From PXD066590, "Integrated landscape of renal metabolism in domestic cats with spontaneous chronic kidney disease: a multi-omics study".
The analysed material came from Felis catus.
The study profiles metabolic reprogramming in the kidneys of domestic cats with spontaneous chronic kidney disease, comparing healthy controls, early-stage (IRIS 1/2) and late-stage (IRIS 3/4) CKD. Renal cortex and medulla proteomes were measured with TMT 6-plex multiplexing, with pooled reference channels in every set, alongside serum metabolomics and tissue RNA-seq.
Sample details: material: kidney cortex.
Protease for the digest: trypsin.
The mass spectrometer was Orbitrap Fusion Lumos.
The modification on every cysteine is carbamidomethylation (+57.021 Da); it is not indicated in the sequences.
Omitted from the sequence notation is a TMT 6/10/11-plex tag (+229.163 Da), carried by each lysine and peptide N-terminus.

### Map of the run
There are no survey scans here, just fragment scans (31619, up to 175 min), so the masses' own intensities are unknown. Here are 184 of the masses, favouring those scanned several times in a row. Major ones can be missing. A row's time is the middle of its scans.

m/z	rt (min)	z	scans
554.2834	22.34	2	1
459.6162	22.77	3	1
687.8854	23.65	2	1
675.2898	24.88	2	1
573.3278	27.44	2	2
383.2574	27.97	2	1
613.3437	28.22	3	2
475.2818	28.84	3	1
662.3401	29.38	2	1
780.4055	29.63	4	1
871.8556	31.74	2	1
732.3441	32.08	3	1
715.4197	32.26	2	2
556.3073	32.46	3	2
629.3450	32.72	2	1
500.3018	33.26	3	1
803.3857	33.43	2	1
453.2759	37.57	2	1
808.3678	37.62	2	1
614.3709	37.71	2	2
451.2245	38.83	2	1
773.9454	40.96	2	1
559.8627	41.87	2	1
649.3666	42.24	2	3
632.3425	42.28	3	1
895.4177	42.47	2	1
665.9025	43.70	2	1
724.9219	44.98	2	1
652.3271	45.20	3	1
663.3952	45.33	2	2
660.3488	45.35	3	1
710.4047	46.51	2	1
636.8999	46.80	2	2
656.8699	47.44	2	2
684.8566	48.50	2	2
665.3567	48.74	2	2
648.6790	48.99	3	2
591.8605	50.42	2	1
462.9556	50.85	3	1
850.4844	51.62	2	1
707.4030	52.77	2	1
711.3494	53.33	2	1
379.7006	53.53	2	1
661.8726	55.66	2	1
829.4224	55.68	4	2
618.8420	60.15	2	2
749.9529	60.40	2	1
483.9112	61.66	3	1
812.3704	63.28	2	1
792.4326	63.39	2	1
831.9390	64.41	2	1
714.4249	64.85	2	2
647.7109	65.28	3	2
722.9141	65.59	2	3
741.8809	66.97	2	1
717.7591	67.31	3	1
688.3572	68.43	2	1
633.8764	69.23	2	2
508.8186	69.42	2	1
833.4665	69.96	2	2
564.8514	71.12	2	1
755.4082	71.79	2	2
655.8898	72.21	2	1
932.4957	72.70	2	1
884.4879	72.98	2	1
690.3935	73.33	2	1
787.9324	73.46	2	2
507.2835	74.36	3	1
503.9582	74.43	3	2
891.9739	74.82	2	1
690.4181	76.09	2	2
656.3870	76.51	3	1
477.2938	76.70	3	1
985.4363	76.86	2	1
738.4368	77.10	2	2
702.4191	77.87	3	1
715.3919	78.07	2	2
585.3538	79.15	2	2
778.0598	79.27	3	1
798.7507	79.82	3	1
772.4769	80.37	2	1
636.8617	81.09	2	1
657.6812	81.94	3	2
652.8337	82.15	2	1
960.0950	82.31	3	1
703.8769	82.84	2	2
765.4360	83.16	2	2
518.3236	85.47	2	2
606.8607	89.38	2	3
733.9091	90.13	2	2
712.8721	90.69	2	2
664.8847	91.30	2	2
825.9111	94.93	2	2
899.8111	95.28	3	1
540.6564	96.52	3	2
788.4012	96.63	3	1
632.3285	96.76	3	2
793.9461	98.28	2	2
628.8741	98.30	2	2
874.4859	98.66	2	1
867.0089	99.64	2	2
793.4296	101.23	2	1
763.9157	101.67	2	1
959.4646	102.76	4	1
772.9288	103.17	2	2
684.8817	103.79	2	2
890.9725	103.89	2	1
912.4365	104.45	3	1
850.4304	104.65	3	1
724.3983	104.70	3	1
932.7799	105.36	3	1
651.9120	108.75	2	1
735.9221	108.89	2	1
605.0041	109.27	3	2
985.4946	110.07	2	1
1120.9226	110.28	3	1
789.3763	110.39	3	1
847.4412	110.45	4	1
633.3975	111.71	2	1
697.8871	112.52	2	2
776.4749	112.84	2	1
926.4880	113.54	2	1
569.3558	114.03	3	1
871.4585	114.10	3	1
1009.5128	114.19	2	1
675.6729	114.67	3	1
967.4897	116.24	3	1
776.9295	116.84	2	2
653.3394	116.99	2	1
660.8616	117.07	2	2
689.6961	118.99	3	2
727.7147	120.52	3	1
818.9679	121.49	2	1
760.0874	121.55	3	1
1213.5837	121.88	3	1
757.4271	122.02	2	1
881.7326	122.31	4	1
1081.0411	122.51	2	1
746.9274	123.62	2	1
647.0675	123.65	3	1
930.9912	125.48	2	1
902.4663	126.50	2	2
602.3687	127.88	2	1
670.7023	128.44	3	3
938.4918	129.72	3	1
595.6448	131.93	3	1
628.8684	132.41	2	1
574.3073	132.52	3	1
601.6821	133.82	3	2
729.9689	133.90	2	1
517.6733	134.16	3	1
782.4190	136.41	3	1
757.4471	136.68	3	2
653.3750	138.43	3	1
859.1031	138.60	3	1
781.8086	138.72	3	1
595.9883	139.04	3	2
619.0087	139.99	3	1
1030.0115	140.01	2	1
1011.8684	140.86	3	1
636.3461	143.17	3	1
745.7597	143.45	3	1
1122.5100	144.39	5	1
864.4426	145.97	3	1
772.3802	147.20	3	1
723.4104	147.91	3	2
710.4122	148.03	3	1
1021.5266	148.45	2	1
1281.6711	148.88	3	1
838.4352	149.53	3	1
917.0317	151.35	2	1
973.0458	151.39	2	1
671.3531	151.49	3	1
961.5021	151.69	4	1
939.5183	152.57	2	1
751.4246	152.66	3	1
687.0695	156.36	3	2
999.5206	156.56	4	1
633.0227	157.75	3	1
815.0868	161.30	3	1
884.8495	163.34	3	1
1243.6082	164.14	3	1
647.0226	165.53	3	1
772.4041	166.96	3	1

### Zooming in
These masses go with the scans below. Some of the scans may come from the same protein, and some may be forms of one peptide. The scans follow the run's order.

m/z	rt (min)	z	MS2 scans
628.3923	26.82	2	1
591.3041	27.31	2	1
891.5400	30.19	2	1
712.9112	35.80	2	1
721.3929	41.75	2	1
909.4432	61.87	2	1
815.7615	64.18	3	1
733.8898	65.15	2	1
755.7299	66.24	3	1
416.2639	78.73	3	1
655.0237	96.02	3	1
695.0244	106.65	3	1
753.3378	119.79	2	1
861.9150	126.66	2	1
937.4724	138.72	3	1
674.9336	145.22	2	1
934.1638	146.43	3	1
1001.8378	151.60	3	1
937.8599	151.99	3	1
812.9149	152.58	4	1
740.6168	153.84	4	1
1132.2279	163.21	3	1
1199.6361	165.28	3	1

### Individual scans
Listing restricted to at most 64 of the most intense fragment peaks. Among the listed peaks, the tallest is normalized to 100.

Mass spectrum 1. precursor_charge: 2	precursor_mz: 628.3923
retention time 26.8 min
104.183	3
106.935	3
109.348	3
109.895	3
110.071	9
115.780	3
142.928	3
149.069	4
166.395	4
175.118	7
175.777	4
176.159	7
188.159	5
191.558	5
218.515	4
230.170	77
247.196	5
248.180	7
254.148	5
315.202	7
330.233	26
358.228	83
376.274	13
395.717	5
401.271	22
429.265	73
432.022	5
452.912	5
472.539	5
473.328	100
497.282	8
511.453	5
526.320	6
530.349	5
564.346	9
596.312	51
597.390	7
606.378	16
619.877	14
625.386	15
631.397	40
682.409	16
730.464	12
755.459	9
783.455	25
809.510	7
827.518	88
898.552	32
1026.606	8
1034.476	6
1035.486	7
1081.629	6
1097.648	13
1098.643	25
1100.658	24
Proposed peptide: QAPVGTPK (confidence 99%)
Source protein: Paralemmin-1 (PALM, A0ABI8A3Z7)
Ions assigned: 376.274 is y1+, 473.328 is y2+, 631.397 is y4+, 730.464 is y5+, 827.518 is y6+, 898.552 is y7+, 358.228 is b1+, 429.265 is b2+, 526.320 is b3+, 625.386 is b4+, 682.409 is b5+, 783.455 is b6+, 809.510 is y6-H2O+, 330.233 is a1+, 401.271 is a2+, 597.390 is a4+, 755.459 is a6+, 619.877 is parent-NH3++, 254.148 is internal PVG, 230.170 is tag ion

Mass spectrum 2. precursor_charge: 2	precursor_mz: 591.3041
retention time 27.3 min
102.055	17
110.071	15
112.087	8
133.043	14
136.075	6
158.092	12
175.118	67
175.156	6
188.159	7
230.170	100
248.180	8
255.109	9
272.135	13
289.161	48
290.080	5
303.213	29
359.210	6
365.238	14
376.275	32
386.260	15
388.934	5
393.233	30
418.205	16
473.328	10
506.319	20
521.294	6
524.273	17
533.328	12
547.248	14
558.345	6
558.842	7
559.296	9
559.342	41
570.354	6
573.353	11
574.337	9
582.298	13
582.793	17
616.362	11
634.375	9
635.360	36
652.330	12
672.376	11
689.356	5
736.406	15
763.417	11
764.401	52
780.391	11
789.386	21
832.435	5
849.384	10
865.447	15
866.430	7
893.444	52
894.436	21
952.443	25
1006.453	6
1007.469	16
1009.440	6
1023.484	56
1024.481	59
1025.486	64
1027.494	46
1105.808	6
Proposed peptide: YLEEENR (confidence 98%)
Source protein: AU RNA binding methylglutaconyl-CoA hydratase (AUH, A0ABI7WX74)
Ions assigned: 175.118 is y1+, 289.161 is y2+, 418.205 is y3+, 547.248 is y4+, 393.233 is b1+, 506.319 is b2+, 635.360 is b3+, 764.401 is b4+, 893.444 is b5+, 158.092 is y1-NH3+, 272.135 is y2-NH3+, 365.238 is a1+, 736.406 is a4+, 865.447 is a5+, 582.298 is parent-H2O++, 582.793 is parent-NH3++, 102.055 is Imm-E, 112.087 is Imm-R-NH3, 136.075 is Imm-Y, 230.170 is tag ion

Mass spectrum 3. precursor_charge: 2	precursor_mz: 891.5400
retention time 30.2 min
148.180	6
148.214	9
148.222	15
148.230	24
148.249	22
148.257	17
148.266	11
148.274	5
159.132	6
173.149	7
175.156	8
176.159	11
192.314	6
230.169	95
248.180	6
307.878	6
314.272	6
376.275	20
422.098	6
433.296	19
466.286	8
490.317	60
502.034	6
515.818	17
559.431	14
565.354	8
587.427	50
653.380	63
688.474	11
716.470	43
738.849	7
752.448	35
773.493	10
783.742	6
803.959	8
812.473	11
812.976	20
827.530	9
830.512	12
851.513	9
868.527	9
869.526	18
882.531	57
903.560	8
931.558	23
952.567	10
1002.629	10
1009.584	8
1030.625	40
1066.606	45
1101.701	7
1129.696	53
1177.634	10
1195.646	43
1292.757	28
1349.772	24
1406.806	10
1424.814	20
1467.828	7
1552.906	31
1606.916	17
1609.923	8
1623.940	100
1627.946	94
Proposed peptide: KEGGTVVYGGK (confidence 99%)
Source protein: aldehyde dehydrogenase (NAD(+)) (ALDH7A1, A0ABI7ZXA3)
Ions assigned: 376.275 is y1+, 433.296 is y2+, 490.317 is y3+, 653.380 is y4+, 752.448 is y5+, 851.513 is y6+, 952.567 is y7+, 1009.584 is y8+, 1066.606 is y9+, 1195.646 is y10+, 587.427 is b1+, 716.470 is b2+, 773.493 is b3+, 830.512 is b4+, 931.558 is b5+, 466.286 is b5++, 1030.625 is b6+, 515.818 is b6++, 1129.696 is b7+, 565.354 is b7++, 1292.757 is b8+, 1349.772 is b9+, 1406.806 is b10+, 1177.634 is y10-H2O+, 559.431 is a1+, 688.474 is a2+, 903.560 is a5+, 1002.629 is a6+, 1101.701 is a7+, 882.531 is parent-H2O++, 230.169 is tag ion

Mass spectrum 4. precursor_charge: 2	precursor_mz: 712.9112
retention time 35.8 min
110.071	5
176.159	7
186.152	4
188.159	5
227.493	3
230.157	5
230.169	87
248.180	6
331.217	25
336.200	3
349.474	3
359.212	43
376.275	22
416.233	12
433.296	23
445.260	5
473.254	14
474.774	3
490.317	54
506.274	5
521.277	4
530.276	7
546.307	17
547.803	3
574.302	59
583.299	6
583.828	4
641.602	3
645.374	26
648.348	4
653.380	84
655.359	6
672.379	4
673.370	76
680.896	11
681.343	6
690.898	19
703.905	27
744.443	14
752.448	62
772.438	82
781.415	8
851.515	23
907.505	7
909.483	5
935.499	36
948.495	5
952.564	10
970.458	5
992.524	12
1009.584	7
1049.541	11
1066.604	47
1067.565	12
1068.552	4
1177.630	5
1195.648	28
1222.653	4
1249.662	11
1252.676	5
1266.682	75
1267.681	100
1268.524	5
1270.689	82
Relative to scan 3, the neutral mass is about 357.26 Da lighter. The peaks in common include scan 3's y2+, y3+, y4+, y5+, y6+, y7+, y8+ and y9+. Shifted by that mass: that scan's b2+ to 359.212 (b1+ here), b3+ to 416.233 (b2+ here), b4+ to 473.254 (b3+ here), b5+ to 574.302 (b4+ here), b6+ to 673.370 (b5+ here).
Proposed peptide: EGGTVVYGGK (confidence 99%)
Source protein: aldehyde dehydrogenase (NAD(+)) (ALDH7A1, A0ABI7ZXA3)
Ions assigned: 376.275 is y1+, 433.296 is y2+, 490.317 is y3+, 653.380 is y4+, 752.448 is y5+, 851.515 is y6+, 952.564 is y7+, 1009.584 is y8+, 1066.604 is y9+, 359.212 is b1+, 416.233 is b2+, 473.254 is b3+, 574.302 is b4+, 673.370 is b5+, 772.438 is b6+, 935.499 is b7+, 992.524 is b8+, 1049.541 is b9+, 655.359 is b5-H2O+, 331.217 is a1+, 445.260 is a3+, 546.307 is a4+, 645.374 is a5+, 744.443 is a6+, 907.505 is a7+, 703.905 is parent-H2O++, 230.169 is tag ion

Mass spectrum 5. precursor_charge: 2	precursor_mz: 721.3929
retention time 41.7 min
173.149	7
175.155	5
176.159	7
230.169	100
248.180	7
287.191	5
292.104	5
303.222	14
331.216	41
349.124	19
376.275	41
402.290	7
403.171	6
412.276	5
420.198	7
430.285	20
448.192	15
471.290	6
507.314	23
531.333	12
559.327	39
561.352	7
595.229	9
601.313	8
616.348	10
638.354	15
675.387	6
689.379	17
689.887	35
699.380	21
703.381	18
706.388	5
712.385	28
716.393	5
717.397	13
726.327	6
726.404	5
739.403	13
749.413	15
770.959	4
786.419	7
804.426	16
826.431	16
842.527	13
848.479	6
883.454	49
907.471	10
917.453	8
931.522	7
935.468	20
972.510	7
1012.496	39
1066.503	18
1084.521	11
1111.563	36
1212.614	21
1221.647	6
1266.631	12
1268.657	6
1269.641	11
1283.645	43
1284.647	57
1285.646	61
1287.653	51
Proposed peptide: TVEGSTMMK (confidence 99%)
Source protein: Paralemmin-1 (PALM, A0ABI8A3Z7)
Ions assigned: 376.275 is y1+, 507.314 is y2+, 638.354 is y3+, 739.403 is y4+, 826.431 is y5+, 883.454 is y6+, 1012.496 is y7+, 1111.563 is y8+, 331.216 is b1+, 430.285 is b2+, 559.327 is b3+, 616.348 is b4+, 703.381 is b5+, 804.426 is b6+, 935.468 is b7+, 1066.503 is b8+, 412.276 is b2-H2O+, 786.419 is b6-H2O+, 917.453 is b7-H2O+, 303.222 is a1+, 402.290 is a2+, 531.333 is a3+, 675.387 is a5+, 907.471 is a7+, 712.385 is parent-H2O++, 230.169 is tag ion

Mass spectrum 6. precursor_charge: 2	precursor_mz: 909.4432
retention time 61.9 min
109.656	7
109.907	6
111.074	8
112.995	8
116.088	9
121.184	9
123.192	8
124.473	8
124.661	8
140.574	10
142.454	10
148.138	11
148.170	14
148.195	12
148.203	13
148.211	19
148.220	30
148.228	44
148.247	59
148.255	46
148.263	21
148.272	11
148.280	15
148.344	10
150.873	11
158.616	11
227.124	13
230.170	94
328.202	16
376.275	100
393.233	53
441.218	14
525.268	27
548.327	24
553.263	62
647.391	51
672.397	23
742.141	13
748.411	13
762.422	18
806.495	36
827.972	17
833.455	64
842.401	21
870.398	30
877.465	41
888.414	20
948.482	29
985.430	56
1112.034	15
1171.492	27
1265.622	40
Proposed peptide: YCPGYN[Deamidated]ADVGDK (confidence 99%)
Source protein: NADH dehydrogenase [ubiquinone] 1 alpha subcomplex subunit 10, mitochondrial (NDUFA10, A0ABI7X5N5)
Ions assigned: 376.275 is y1+, 548.327 is y3+, 647.391 is y4+, 762.422 is y5+, 833.455 is y6+, 948.482 is y7+, 1265.622 is y10+, 393.233 is b1+, 553.263 is b2+, 870.398 is b5+, 985.430 is b6+, 1171.492 is b8+, 525.268 is a2+, 842.401 is a5+, 230.170 is tag ion

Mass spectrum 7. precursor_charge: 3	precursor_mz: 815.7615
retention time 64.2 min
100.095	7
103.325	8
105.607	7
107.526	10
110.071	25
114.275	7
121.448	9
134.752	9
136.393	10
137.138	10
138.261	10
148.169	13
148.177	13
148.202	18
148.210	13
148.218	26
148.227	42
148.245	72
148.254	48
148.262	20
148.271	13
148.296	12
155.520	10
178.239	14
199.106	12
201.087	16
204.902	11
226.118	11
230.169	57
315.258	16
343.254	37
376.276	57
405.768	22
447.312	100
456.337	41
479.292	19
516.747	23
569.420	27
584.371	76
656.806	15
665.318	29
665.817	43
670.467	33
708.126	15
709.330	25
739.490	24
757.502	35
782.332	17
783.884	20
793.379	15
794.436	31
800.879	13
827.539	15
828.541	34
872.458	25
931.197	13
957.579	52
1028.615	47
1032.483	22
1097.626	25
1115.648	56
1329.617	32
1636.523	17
Proposed peptide: unidentified
A peptide near this m/z would explain some peaks: LIITSAEASPAECCQHAK, charge 3, m/z 815.43; its peaks: 376.276 is y1+, 447.312 is y2+, 456.337 is b2+, 569.420 is b3+, 584.371 is y3+, 670.467 is b4+, 757.502 is b5+, 828.541 is b6+, 872.458 is y5+, 957.579 is b7+, 1028.615 is b8+, 1115.648 is b9+, 1329.617 is y9+

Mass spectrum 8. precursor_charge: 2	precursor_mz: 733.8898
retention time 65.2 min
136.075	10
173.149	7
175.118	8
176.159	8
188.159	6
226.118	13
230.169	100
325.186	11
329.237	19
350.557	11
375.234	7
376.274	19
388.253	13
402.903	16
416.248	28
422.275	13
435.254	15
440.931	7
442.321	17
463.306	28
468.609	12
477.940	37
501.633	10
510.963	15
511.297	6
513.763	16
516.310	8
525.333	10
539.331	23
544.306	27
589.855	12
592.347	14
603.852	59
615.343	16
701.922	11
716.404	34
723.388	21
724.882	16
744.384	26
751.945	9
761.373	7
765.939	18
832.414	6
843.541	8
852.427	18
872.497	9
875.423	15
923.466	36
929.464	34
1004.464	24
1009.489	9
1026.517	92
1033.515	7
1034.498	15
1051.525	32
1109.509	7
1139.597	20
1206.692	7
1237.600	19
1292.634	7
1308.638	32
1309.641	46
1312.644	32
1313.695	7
Proposed peptide: WQAEMESK (confidence 99%)
Source protein: Paralemmin-1 (PALM, A0ABI8A3Z7)
Ions assigned: 376.274 is y1+, 463.306 is y2+, 592.347 is y3+, 723.388 is y4+, 852.427 is y5+, 923.466 is y6+, 1051.525 is y7+, 416.248 is b1+, 544.306 is b2+, 615.343 is b3+, 744.384 is b4+, 875.423 is b5+, 1004.464 is b6+, 1033.515 is y7-H2O+, 1034.498 is y7-NH3+, 388.253 is a1+, 516.310 is a2+, 724.882 is parent-H2O++, 230.169 is tag ion

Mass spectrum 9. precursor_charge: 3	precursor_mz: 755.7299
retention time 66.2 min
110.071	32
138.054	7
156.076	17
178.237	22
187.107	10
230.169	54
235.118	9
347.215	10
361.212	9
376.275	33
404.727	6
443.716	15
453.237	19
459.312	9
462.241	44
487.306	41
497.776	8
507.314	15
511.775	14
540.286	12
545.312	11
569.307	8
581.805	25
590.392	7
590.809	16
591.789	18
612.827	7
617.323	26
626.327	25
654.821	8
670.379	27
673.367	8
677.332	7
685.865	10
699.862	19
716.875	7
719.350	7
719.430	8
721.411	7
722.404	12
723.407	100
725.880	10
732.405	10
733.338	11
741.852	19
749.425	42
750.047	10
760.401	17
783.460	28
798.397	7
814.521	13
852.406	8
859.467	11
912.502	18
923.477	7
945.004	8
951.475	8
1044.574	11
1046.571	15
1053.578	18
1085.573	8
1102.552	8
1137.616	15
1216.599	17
Proposed peptide: SLDGASVNENHEIYMK (confidence 90%)
Source protein: FERM domain-containing protein (EPB41L3, A0ABI7W948)
Ions assigned: 376.275 is y1+, 507.314 is y2+, 670.379 is y3+, 783.460 is y4+, 912.502 is y5+, 545.312 is b3+, 673.367 is b5+, 760.401 is b6+, 859.467 is b7+, 1102.552 is b9+, 1216.599 is b10+, 677.332 is b11++, 741.852 is b12++, 798.397 is b13++, 852.406 is y13-NH3++, 733.338 is b12-NH3++, 732.405 is a6+, 750.047 is parent-NH3+++, 110.071 is Imm-H, 230.169 is tag ion

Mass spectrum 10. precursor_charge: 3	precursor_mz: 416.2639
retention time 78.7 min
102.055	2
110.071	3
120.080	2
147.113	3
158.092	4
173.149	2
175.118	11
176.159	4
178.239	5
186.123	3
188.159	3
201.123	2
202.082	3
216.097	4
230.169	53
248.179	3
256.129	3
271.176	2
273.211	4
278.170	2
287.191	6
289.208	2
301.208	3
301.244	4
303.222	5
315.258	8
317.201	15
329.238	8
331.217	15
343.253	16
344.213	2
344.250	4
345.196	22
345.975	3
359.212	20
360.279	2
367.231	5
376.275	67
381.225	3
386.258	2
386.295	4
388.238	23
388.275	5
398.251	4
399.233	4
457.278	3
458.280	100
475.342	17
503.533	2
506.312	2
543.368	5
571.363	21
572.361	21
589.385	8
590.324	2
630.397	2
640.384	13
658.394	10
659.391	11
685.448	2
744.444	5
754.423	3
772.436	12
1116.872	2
Proposed peptide: LDISNVK (confidence 70%); else IDISNVK (confidence 25%)
Mass alone cannot separate the I and L versions.
Source protein: RNA helicase (DDX3X, A0ABI7VTC2)
Ions assigned for the leading candidate: 376.275 is y1+, 475.342 is y2+, 589.385 is y3+, 343.253 is b1+, 458.280 is b2+, 571.363 is b3+, 658.394 is b4+, 772.436 is b5+, 572.361 is y3-NH3+, 659.391 is y4-NH3+, 640.384 is b4-H2O+, 754.423 is b5-H2O+, 315.258 is a1+, 543.368 is a3+, 630.397 is a4+, 744.444 is a5+, 201.123 is internal IS, 202.082 is internal SN, 230.169 is tag ion

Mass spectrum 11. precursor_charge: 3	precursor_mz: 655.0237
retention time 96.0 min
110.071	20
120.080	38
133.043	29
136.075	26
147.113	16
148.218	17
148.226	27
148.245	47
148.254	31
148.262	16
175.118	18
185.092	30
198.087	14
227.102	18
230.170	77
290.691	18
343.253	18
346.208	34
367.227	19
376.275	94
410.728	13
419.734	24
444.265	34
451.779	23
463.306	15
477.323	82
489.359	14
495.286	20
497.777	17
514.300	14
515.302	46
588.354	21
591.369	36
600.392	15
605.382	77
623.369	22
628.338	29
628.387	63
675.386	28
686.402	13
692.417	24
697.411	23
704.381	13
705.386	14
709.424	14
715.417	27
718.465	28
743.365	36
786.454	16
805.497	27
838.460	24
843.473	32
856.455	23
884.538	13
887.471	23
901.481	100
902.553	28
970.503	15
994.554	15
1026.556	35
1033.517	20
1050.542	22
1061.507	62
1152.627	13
Proposed peptide: VDAISADCPSLQTK (confidence 99%)
Source protein: medium-chain acyl-CoA ligase (ACSM3, A0ABI7Z5K8)
Ions assigned: 376.275 is y1+, 477.323 is y2+, 605.382 is y3+, 718.465 is y4+, 805.497 is y5+, 902.553 is y6+, 451.779 is y6++, 444.265 is b2+, 515.302 is b3+, 628.387 is b4+, 715.417 is b5+, 786.454 is b6+, 901.481 is b7+, 1061.507 is b8+, 588.354 is y3-NH3+, 884.538 is y6-H2O+, 697.411 is b5-H2O+, 600.392 is a4+, 1033.517 is a8+, 185.092 is internal PS, 133.043 is Imm-C(cam), 230.170 is tag ion

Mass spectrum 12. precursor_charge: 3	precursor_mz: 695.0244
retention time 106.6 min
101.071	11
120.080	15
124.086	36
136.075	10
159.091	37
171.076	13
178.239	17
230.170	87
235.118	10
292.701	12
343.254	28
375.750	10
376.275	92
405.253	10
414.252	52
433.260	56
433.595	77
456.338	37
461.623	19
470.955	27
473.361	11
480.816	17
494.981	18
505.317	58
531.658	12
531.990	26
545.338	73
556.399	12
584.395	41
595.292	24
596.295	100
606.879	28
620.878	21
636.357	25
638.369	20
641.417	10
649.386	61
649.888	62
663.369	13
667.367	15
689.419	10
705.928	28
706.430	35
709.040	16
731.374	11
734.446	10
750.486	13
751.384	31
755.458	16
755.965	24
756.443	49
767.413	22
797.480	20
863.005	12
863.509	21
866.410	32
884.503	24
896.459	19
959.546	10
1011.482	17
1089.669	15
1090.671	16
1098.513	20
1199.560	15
Proposed peptide: ILQGDQTSDEEKDF (confidence 99%)
Source protein: SRA stem-loop interacting RNA binding protein (SLIRP, A0ABI7XXB9)
Ions assigned: 638.369 is y3+, 767.413 is y4+, 896.459 is y5+, 1011.482 is y6+, 1098.513 is y7+, 1199.560 is y8+, 343.254 is b1+, 456.338 is b2+, 584.395 is b3+, 641.417 is b4+, 756.443 is b5+, 884.503 is b6+, 556.399 is a3+, 101.071 is Imm-Q, 120.080 is Imm-F, 230.170 is tag ion

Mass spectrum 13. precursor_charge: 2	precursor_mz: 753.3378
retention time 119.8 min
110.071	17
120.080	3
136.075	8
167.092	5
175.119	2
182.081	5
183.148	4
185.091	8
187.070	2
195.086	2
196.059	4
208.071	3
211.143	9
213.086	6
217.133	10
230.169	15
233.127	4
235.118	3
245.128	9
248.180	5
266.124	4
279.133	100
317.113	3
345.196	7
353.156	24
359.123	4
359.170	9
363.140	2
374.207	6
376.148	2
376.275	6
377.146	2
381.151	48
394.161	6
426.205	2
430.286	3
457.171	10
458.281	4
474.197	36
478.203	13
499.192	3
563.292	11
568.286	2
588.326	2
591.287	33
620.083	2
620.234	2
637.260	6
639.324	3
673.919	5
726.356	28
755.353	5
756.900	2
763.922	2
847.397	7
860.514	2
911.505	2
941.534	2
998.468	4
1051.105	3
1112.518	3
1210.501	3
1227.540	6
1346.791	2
Proposed peptide: unassigned

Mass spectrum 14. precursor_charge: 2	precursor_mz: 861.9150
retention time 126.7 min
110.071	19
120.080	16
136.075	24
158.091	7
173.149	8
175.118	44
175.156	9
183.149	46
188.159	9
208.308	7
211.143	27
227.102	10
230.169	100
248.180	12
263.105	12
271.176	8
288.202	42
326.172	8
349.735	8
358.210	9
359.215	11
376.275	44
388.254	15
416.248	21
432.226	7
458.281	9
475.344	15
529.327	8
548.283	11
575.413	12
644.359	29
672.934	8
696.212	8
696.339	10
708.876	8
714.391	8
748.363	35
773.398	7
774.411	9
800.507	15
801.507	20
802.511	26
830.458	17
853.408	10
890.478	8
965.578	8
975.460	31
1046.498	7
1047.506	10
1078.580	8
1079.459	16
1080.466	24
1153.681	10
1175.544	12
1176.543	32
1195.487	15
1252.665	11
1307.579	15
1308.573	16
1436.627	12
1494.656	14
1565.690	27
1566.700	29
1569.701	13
Proposed peptide: WLDESDAEMELR (confidence 99%)
Source protein: Very-long-chain (3R)-3-hydroxyacyl-CoA dehydratase (HACD3, A0ABI7Y8X5)
Ions assigned: 175.118 is y1+, 288.202 is y2+, 548.283 is y4+, 748.363 is y6+, 1079.459 is y9+, 1307.579 is y11+, 416.248 is b1+, 529.327 is b2+, 644.359 is b3+, 773.398 is b4+, 975.460 is b6+, 1046.498 is b7+, 1175.544 is b8+, 158.091 is y1-NH3+, 271.176 is y2-NH3+, 388.254 is a1+, 853.408 is parent-NH3++, 230.169 is tag ion, 1308.573 is y11+ iso1

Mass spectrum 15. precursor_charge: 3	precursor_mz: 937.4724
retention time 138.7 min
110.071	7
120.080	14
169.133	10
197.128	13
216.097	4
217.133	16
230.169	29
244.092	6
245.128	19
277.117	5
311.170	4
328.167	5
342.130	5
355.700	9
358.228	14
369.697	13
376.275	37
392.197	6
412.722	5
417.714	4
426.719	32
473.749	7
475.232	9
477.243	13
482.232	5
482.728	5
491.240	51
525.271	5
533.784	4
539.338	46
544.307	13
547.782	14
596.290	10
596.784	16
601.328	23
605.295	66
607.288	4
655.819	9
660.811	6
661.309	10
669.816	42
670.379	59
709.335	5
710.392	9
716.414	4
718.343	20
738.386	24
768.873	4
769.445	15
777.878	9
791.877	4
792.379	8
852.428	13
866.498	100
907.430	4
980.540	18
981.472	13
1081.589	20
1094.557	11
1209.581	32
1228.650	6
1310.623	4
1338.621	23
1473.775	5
Proposed peptide: QWGHNELDEPFFTNPVMYK (confidence 99%)
Source protein: 2-oxoadipate dehydrogenase complex component E1 (DHTKD1, A0ABI7Y358)
Ions assigned: 376.275 is y1+, 539.338 is y2+, 670.379 is y3+, 769.445 is y4+, 866.498 is y5+, 980.540 is y6+, 1081.589 is y7+, 1228.650 is y8+, 358.228 is b1+, 544.307 is b2+, 601.328 is b3+, 738.386 is b4+, 369.697 is b4++, 852.428 is b5+, 426.719 is b5++, 981.472 is b6+, 491.240 is b6++, 1094.557 is b7+, 547.782 is b7++, 1209.581 is b8+, 605.295 is b8++, 1338.621 is b9+, 669.816 is b9++, 718.343 is b10++, 791.877 is b11++, 417.714 is b5-H2O++, 482.232 is b6-H2O++, 482.728 is b6-NH3++, 596.290 is b8-H2O++, 596.784 is b8-NH3++, 660.811 is b9-H2O++, 661.309 is b9-NH3++, 709.335 is b10-H2O++, 710.392 is a4+, 1310.623 is a9+, 169.133 is internal PV-CO, 197.128 is internal PV, 216.097 is internal TN, 217.133 is internal PF-CO, 244.092 is internal NE, 245.128 is internal PF, 311.170 is internal NPV, 328.167 is internal PVM, 342.130 is internal DEP, 392.197 is internal PFF, 607.288 is internal PFFTN, 110.071 is Imm-H, 120.080 is Imm-F, 230.169 is tag ion

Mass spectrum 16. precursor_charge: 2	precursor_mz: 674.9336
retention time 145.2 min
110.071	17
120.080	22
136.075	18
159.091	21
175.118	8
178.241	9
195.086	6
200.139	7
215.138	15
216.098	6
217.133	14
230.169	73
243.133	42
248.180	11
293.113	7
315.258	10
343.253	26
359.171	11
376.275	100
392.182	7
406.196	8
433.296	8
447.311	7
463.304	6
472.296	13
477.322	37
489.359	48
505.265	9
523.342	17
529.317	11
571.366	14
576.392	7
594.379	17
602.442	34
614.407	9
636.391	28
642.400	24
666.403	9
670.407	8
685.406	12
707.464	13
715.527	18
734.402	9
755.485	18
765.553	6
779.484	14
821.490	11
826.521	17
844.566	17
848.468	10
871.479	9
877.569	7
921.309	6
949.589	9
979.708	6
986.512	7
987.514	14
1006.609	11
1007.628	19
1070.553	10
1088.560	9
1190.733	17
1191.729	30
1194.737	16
Proposed peptide: LEGLLAFK (confidence 99%)
Source protein: AU RNA binding methylglutaconyl-CoA hydratase (AUH, A0ABI7WX74)
Ions assigned: 376.275 is y1+, 523.342 is y2+, 594.379 is y3+, 707.464 is y4+, 877.569 is y6+, 1006.609 is y7+, 343.253 is b1+, 472.296 is b2+, 529.317 is b3+, 642.400 is b4+, 755.485 is b5+, 826.521 is b6+, 315.258 is a1+, 614.407 is a4+, 120.080 is Imm-F, 230.169 is tag ion
Probable second peptide in the scan: LLDNWDTLGSTVTK, charge 3, m/z 674.38; its peaks: 477.322 is y2+, 571.366 is b3+, 576.392 is y3+, 685.406 is b4+, 821.490 is y6+, 871.479 is b5+, 986.512 is b6+

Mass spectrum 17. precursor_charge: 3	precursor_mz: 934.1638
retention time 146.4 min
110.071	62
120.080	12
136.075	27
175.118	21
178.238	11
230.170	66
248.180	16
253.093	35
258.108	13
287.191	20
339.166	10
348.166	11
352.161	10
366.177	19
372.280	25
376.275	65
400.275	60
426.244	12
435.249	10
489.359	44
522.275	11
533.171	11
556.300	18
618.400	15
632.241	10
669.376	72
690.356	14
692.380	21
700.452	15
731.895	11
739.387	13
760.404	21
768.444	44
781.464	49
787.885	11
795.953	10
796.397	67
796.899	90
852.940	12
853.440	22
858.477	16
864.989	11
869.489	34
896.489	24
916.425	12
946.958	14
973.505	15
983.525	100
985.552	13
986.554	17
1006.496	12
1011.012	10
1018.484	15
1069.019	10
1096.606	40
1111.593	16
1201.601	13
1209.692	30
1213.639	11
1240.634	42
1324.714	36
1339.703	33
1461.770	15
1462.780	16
Proposed peptide: GLPGDVTNQEVHDLLSDYELK (confidence 99%)
Source protein: RRM domain-containing protein (A0ABI7ZB41)
Ions assigned: 376.275 is y1+, 489.359 is y2+, 618.400 is y3+, 781.464 is y4+, 896.489 is y5+, 1096.606 is y7+, 1209.692 is y8+, 1324.714 is y9+, 1461.770 is y10+, 287.191 is b1+, 400.275 is b2+, 669.376 is b5+, 768.444 is b6+, 869.489 is b7+, 983.525 is b8+, 1111.593 is b9+, 1240.634 is b10+, 1339.703 is b11+, 796.397 is b13++, 852.940 is b14++, 787.885 is b13-NH3++, 372.280 is a2+, 253.093 is internal HD, 258.108 is internal QE, 348.166 is internal EVH-H2O, 352.161 is internal VHD, 366.177 is internal EVH, 110.071 is Imm-H, 136.075 is Imm-Y, 230.170 is tag ion, 796.899 is b13++ iso1, 853.440 is b14++ iso1, 1462.780 is y10+ iso1

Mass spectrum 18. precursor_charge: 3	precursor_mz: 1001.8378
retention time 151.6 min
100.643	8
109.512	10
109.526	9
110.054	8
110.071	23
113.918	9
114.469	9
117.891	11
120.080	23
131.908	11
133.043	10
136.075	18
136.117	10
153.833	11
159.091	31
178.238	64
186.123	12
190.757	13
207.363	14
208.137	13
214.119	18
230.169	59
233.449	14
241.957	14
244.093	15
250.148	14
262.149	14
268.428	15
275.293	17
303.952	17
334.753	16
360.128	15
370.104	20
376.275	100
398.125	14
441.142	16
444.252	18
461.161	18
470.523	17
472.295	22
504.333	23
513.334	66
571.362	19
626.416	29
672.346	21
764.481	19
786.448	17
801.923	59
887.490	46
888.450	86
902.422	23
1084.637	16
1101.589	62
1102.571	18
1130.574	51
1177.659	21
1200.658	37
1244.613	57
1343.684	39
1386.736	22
Proposed peptide: LEVSDDLENVCNWVVDTCLHK (confidence 99%)
Source protein: protein-serine/threonine phosphatase (PPM1B, A0ABI7XXW5)
Ions assigned: 376.275 is y1+, 513.334 is y2+, 626.416 is y3+, 786.448 is y4+, 887.490 is y5+, 444.252 is y5++, 1101.589 is y7+, 1200.658 is y8+, 1386.736 is y9+, 472.295 is b2+, 571.362 is b3+, 888.450 is b6+, 1130.574 is b8+, 1244.613 is b9+, 1343.684 is b10+, 186.123 is internal NV-CO, 214.119 is internal NV, 244.093 is internal EN, 461.161 is internal CNW, 110.071 is Imm-H, 133.043 is Imm-C(cam), 159.091 is Imm-W, 230.169 is tag ion

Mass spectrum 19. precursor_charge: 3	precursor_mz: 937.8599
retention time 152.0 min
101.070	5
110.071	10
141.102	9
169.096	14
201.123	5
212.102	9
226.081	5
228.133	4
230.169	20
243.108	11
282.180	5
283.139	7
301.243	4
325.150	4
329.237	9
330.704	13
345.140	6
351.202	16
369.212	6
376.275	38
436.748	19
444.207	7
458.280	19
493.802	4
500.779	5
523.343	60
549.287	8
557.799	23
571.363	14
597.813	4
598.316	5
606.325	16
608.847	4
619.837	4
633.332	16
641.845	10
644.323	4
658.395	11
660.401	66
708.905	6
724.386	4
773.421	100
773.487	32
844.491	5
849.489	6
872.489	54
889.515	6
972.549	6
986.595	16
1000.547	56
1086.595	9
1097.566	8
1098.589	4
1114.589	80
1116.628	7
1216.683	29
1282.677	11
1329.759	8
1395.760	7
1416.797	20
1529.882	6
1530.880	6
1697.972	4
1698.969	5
Proposed peptide: VELSDVQNPAISITENVLHFK (confidence 99%)
Source protein: Very-long-chain (3R)-3-hydroxyacyl-CoA dehydratase (HACD3, A0ABI7Y8X5)
Ions assigned: 376.275 is y1+, 523.343 is y2+, 660.401 is y3+, 330.704 is y3++, 773.487 is y4+, 986.595 is y6+, 493.802 is y6++, 1216.683 is y8+, 608.847 is y8++, 1329.759 is y9+, 1416.797 is y10+, 708.905 is y10++, 1529.882 is y11+, 1697.972 is y13+, 849.489 is y13++, 329.237 is b1+, 458.280 is b2+, 571.363 is b3+, 658.395 is b4+, 773.421 is b5+, 872.489 is b6+, 1000.547 is b7+, 1114.589 is b8+, 1282.677 is b10+, 1395.760 is b11+, 1097.566 is b8-NH3+, 301.243 is a1+, 844.491 is a6+, 972.549 is a7+, 1086.595 is a8+, 141.102 is internal PA-CO, 169.096 is internal PA, 201.123 is internal LS, 212.102 is internal NP, 228.133 is internal VQ, 243.108 is internal QN, 282.180 is internal PAI, 283.139 is internal NPA, 345.140 is internal TEN, 369.212 is internal PAIS, 444.207 is internal TENV, 101.070 is Imm-Q, 110.071 is Imm-H, 230.169 is tag ion, 1530.880 is y11+ iso1, 1698.969 is y13+ iso1

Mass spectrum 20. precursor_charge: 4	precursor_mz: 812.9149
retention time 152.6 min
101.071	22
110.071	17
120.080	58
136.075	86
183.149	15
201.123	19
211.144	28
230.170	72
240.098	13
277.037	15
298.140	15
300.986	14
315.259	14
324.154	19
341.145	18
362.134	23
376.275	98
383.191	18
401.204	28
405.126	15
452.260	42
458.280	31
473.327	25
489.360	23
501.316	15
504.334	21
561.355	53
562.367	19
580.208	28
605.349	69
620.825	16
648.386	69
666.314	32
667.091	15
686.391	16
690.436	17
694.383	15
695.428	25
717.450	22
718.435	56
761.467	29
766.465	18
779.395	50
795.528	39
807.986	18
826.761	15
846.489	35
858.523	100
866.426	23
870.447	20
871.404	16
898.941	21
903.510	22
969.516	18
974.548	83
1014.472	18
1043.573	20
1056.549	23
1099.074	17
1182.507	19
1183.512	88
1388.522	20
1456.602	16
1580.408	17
Proposed peptide: DLFIQGAYDTVSQEFGTCQPLSGQK selected as M+1 (confidence 99%)
Source protein: Dipeptidyl peptidase 7 (DPP7, A0ABI7YSY0)
Ions assigned: 376.275 is y1+, 504.334 is y2+, 561.355 is y3+, 648.386 is y4+, 761.467 is y5+, 858.523 is y6+, 458.280 is b2+, 605.349 is b3+, 718.435 is b4+, 846.489 is b5+, 903.510 is b6+, 974.548 is b7+, 690.436 is a4+, 183.149 is internal PL-CO, 201.123 is internal TV, 211.144 is internal PL, 101.071 is Imm-Q, 120.080 is Imm-F, 136.075 is Imm-Y, 230.170 is tag ion

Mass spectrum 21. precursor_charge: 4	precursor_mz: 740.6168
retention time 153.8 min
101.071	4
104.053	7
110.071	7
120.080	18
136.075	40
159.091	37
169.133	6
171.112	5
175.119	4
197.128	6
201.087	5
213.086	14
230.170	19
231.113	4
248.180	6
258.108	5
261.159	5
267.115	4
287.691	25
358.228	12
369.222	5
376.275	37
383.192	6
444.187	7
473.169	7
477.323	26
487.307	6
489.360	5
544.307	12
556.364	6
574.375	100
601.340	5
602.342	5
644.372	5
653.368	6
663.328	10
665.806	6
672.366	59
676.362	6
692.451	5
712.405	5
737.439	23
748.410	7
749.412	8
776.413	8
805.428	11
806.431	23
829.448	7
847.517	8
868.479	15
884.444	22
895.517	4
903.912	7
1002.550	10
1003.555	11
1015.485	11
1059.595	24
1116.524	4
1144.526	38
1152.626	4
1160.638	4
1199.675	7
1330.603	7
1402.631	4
Proposed peptide: QWQPDMEWAEQFGGAVMYPTK selected as M+2 (confidence 99%)
Source protein: NADH dehydrogenase [ubiquinone] iron-sulfur protein 2, mitochondrial (NDUFS2, A0ABI7XZL4)
Ions assigned: 376.275 is y1+, 477.323 is y2+, 574.375 is y3+, 287.691 is y3++, 737.439 is y4+, 369.222 is y4++, 868.479 is y5+, 1152.626 is y9+, 358.228 is b1+, 544.307 is b2+, 672.366 is b3+, 884.444 is b5+, 1015.485 is b6+, 1144.526 is b7+, 1330.603 is b8+, 556.364 is y3-H2O+, 644.372 is a3+, 171.112 is internal AV, 201.087 is internal AE, 213.086 is internal PD, 258.108 is internal EQ, 473.169 is internal PDME, 101.071 is Imm-Q, 104.053 is Imm-M, 120.080 is Imm-F, 136.075 is Imm-Y, 159.091 is Imm-W, 230.170 is tag ion

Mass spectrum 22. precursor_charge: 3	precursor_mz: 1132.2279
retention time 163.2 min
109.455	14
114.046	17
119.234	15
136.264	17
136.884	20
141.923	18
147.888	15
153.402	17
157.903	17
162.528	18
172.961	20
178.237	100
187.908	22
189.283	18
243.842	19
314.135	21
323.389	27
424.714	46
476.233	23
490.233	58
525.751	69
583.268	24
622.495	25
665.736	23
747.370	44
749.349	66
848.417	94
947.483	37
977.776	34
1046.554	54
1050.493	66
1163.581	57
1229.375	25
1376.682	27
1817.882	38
Proposed peptide: MGMEAVMALLEATPDTQACVVSLSGNQSVR (confidence 90%)
Source protein: ATP-dependent 6-phosphofructokinase (PFKL, A0ABI7XWV2)
Ions assigned: 747.370 is y7+, 947.483 is y9+, 1046.554 is y10+, 1376.682 is y13+, 1817.882 is y17+, 749.349 is b5+, 848.417 is b6+, 1050.493 is b8+, 1163.581 is b9+, 314.135 is internal TPD

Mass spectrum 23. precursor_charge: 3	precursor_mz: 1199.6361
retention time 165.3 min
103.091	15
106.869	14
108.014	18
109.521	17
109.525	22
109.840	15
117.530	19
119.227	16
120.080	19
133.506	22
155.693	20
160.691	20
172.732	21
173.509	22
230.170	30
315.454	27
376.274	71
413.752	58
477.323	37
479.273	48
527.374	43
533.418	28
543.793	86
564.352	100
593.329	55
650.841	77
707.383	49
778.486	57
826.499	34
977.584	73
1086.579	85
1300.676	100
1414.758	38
Proposed peptide: LAINQGMEVDLVTGLAIEEACYAQTISTK (confidence 90%)
Source protein: AU RNA binding methylglutaconyl-CoA hydratase (AUH, A0ABI7WX74)
Ions assigned: 376.274 is y1+, 477.323 is y2+, 564.352 is y3+, 778.486 is y5+, 977.584 is y7+, 650.841 is y9++, 527.374 is b3+, 826.499 is b6+, 1086.579 is b8+, 1300.676 is b10+, 230.170 is tag ion

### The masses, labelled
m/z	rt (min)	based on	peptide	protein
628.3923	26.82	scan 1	QAPVGTPK	PALM
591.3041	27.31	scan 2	YLEEENR	AUH
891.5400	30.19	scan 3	KEGGTVVYGGK	ALDH7A1
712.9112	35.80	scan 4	EGGTVVYGGK	ALDH7A1
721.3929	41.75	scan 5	TVEGSTMMK	PALM
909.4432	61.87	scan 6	YCPGYN[Deamidated]ADVGDK	NDUFA10
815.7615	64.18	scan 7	not assigned	-
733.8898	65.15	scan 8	WQAEMESK	PALM
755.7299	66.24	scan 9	SLDGASVNENHEIYMK	EPB41L3
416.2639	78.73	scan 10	LDISNVK (I or L uncertain)	DDX3X
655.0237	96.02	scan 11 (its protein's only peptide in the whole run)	VDAISADCPSLQTK	ACSM3 (rests on one peptide)
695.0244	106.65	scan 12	ILQGDQTSDEEKDF	SLIRP
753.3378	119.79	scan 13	not assigned	-
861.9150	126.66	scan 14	WLDESDAEMELR	HACD3
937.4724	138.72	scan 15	QWGHNELDEPFFTNPVMYK	DHTKD1
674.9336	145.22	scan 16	LEGLLAFK	AUH
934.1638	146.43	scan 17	GLPGDVTNQEVHDLLSDYELK	RRM domain-containing protein (A0ABI7ZB41)
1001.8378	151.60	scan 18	LEVSDDLENVCNWVVDTCLHK	PPM1B
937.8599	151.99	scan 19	VELSDVQNPAISITENVLHFK	HACD3
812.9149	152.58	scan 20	DLFIQGAYDTVSQEFGTCQPLSGQK selected as M+1	DPP7
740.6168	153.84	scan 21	QWQPDMEWAEQFGGAVMYPTK selected as M+2	NDUFS2
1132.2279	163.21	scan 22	MGMEAVMALLEATPDTQACVVSLSGNQSVR	PFKL
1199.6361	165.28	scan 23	LAINQGMEVDLVTGLAIEEACYAQTISTK	AUH

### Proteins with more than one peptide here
- Scans 1, 5 and 8: 3 peptides of Paralemmin-1 (PALM, A0ABI8A3Z7). These scans cover residues 64-71, 170-177 and 209-217 of its 438 residues.
- Scans 2, 16 and 23: 3 peptides of AU RNA binding methylglutaconyl-CoA hydratase (AUH, A0ABI7WX74). These scans cover residues 81-87, 291-319 and 322-329 of its 339 residues.
- Scans 3 and 4: 2 peptides of aldehyde dehydrogenase (NAD(+)) (ALDH7A1, A0ABI7ZXA3). These scans cover residues 465-475 of its 614 residues.
- Scans 14 and 19: 2 peptides of Very-long-chain (3R)-3-hydroxyacyl-CoA dehydratase (HACD3, A0ABI7Y8X5). These scans cover residues 23-43 and 110-121 of its 373 residues.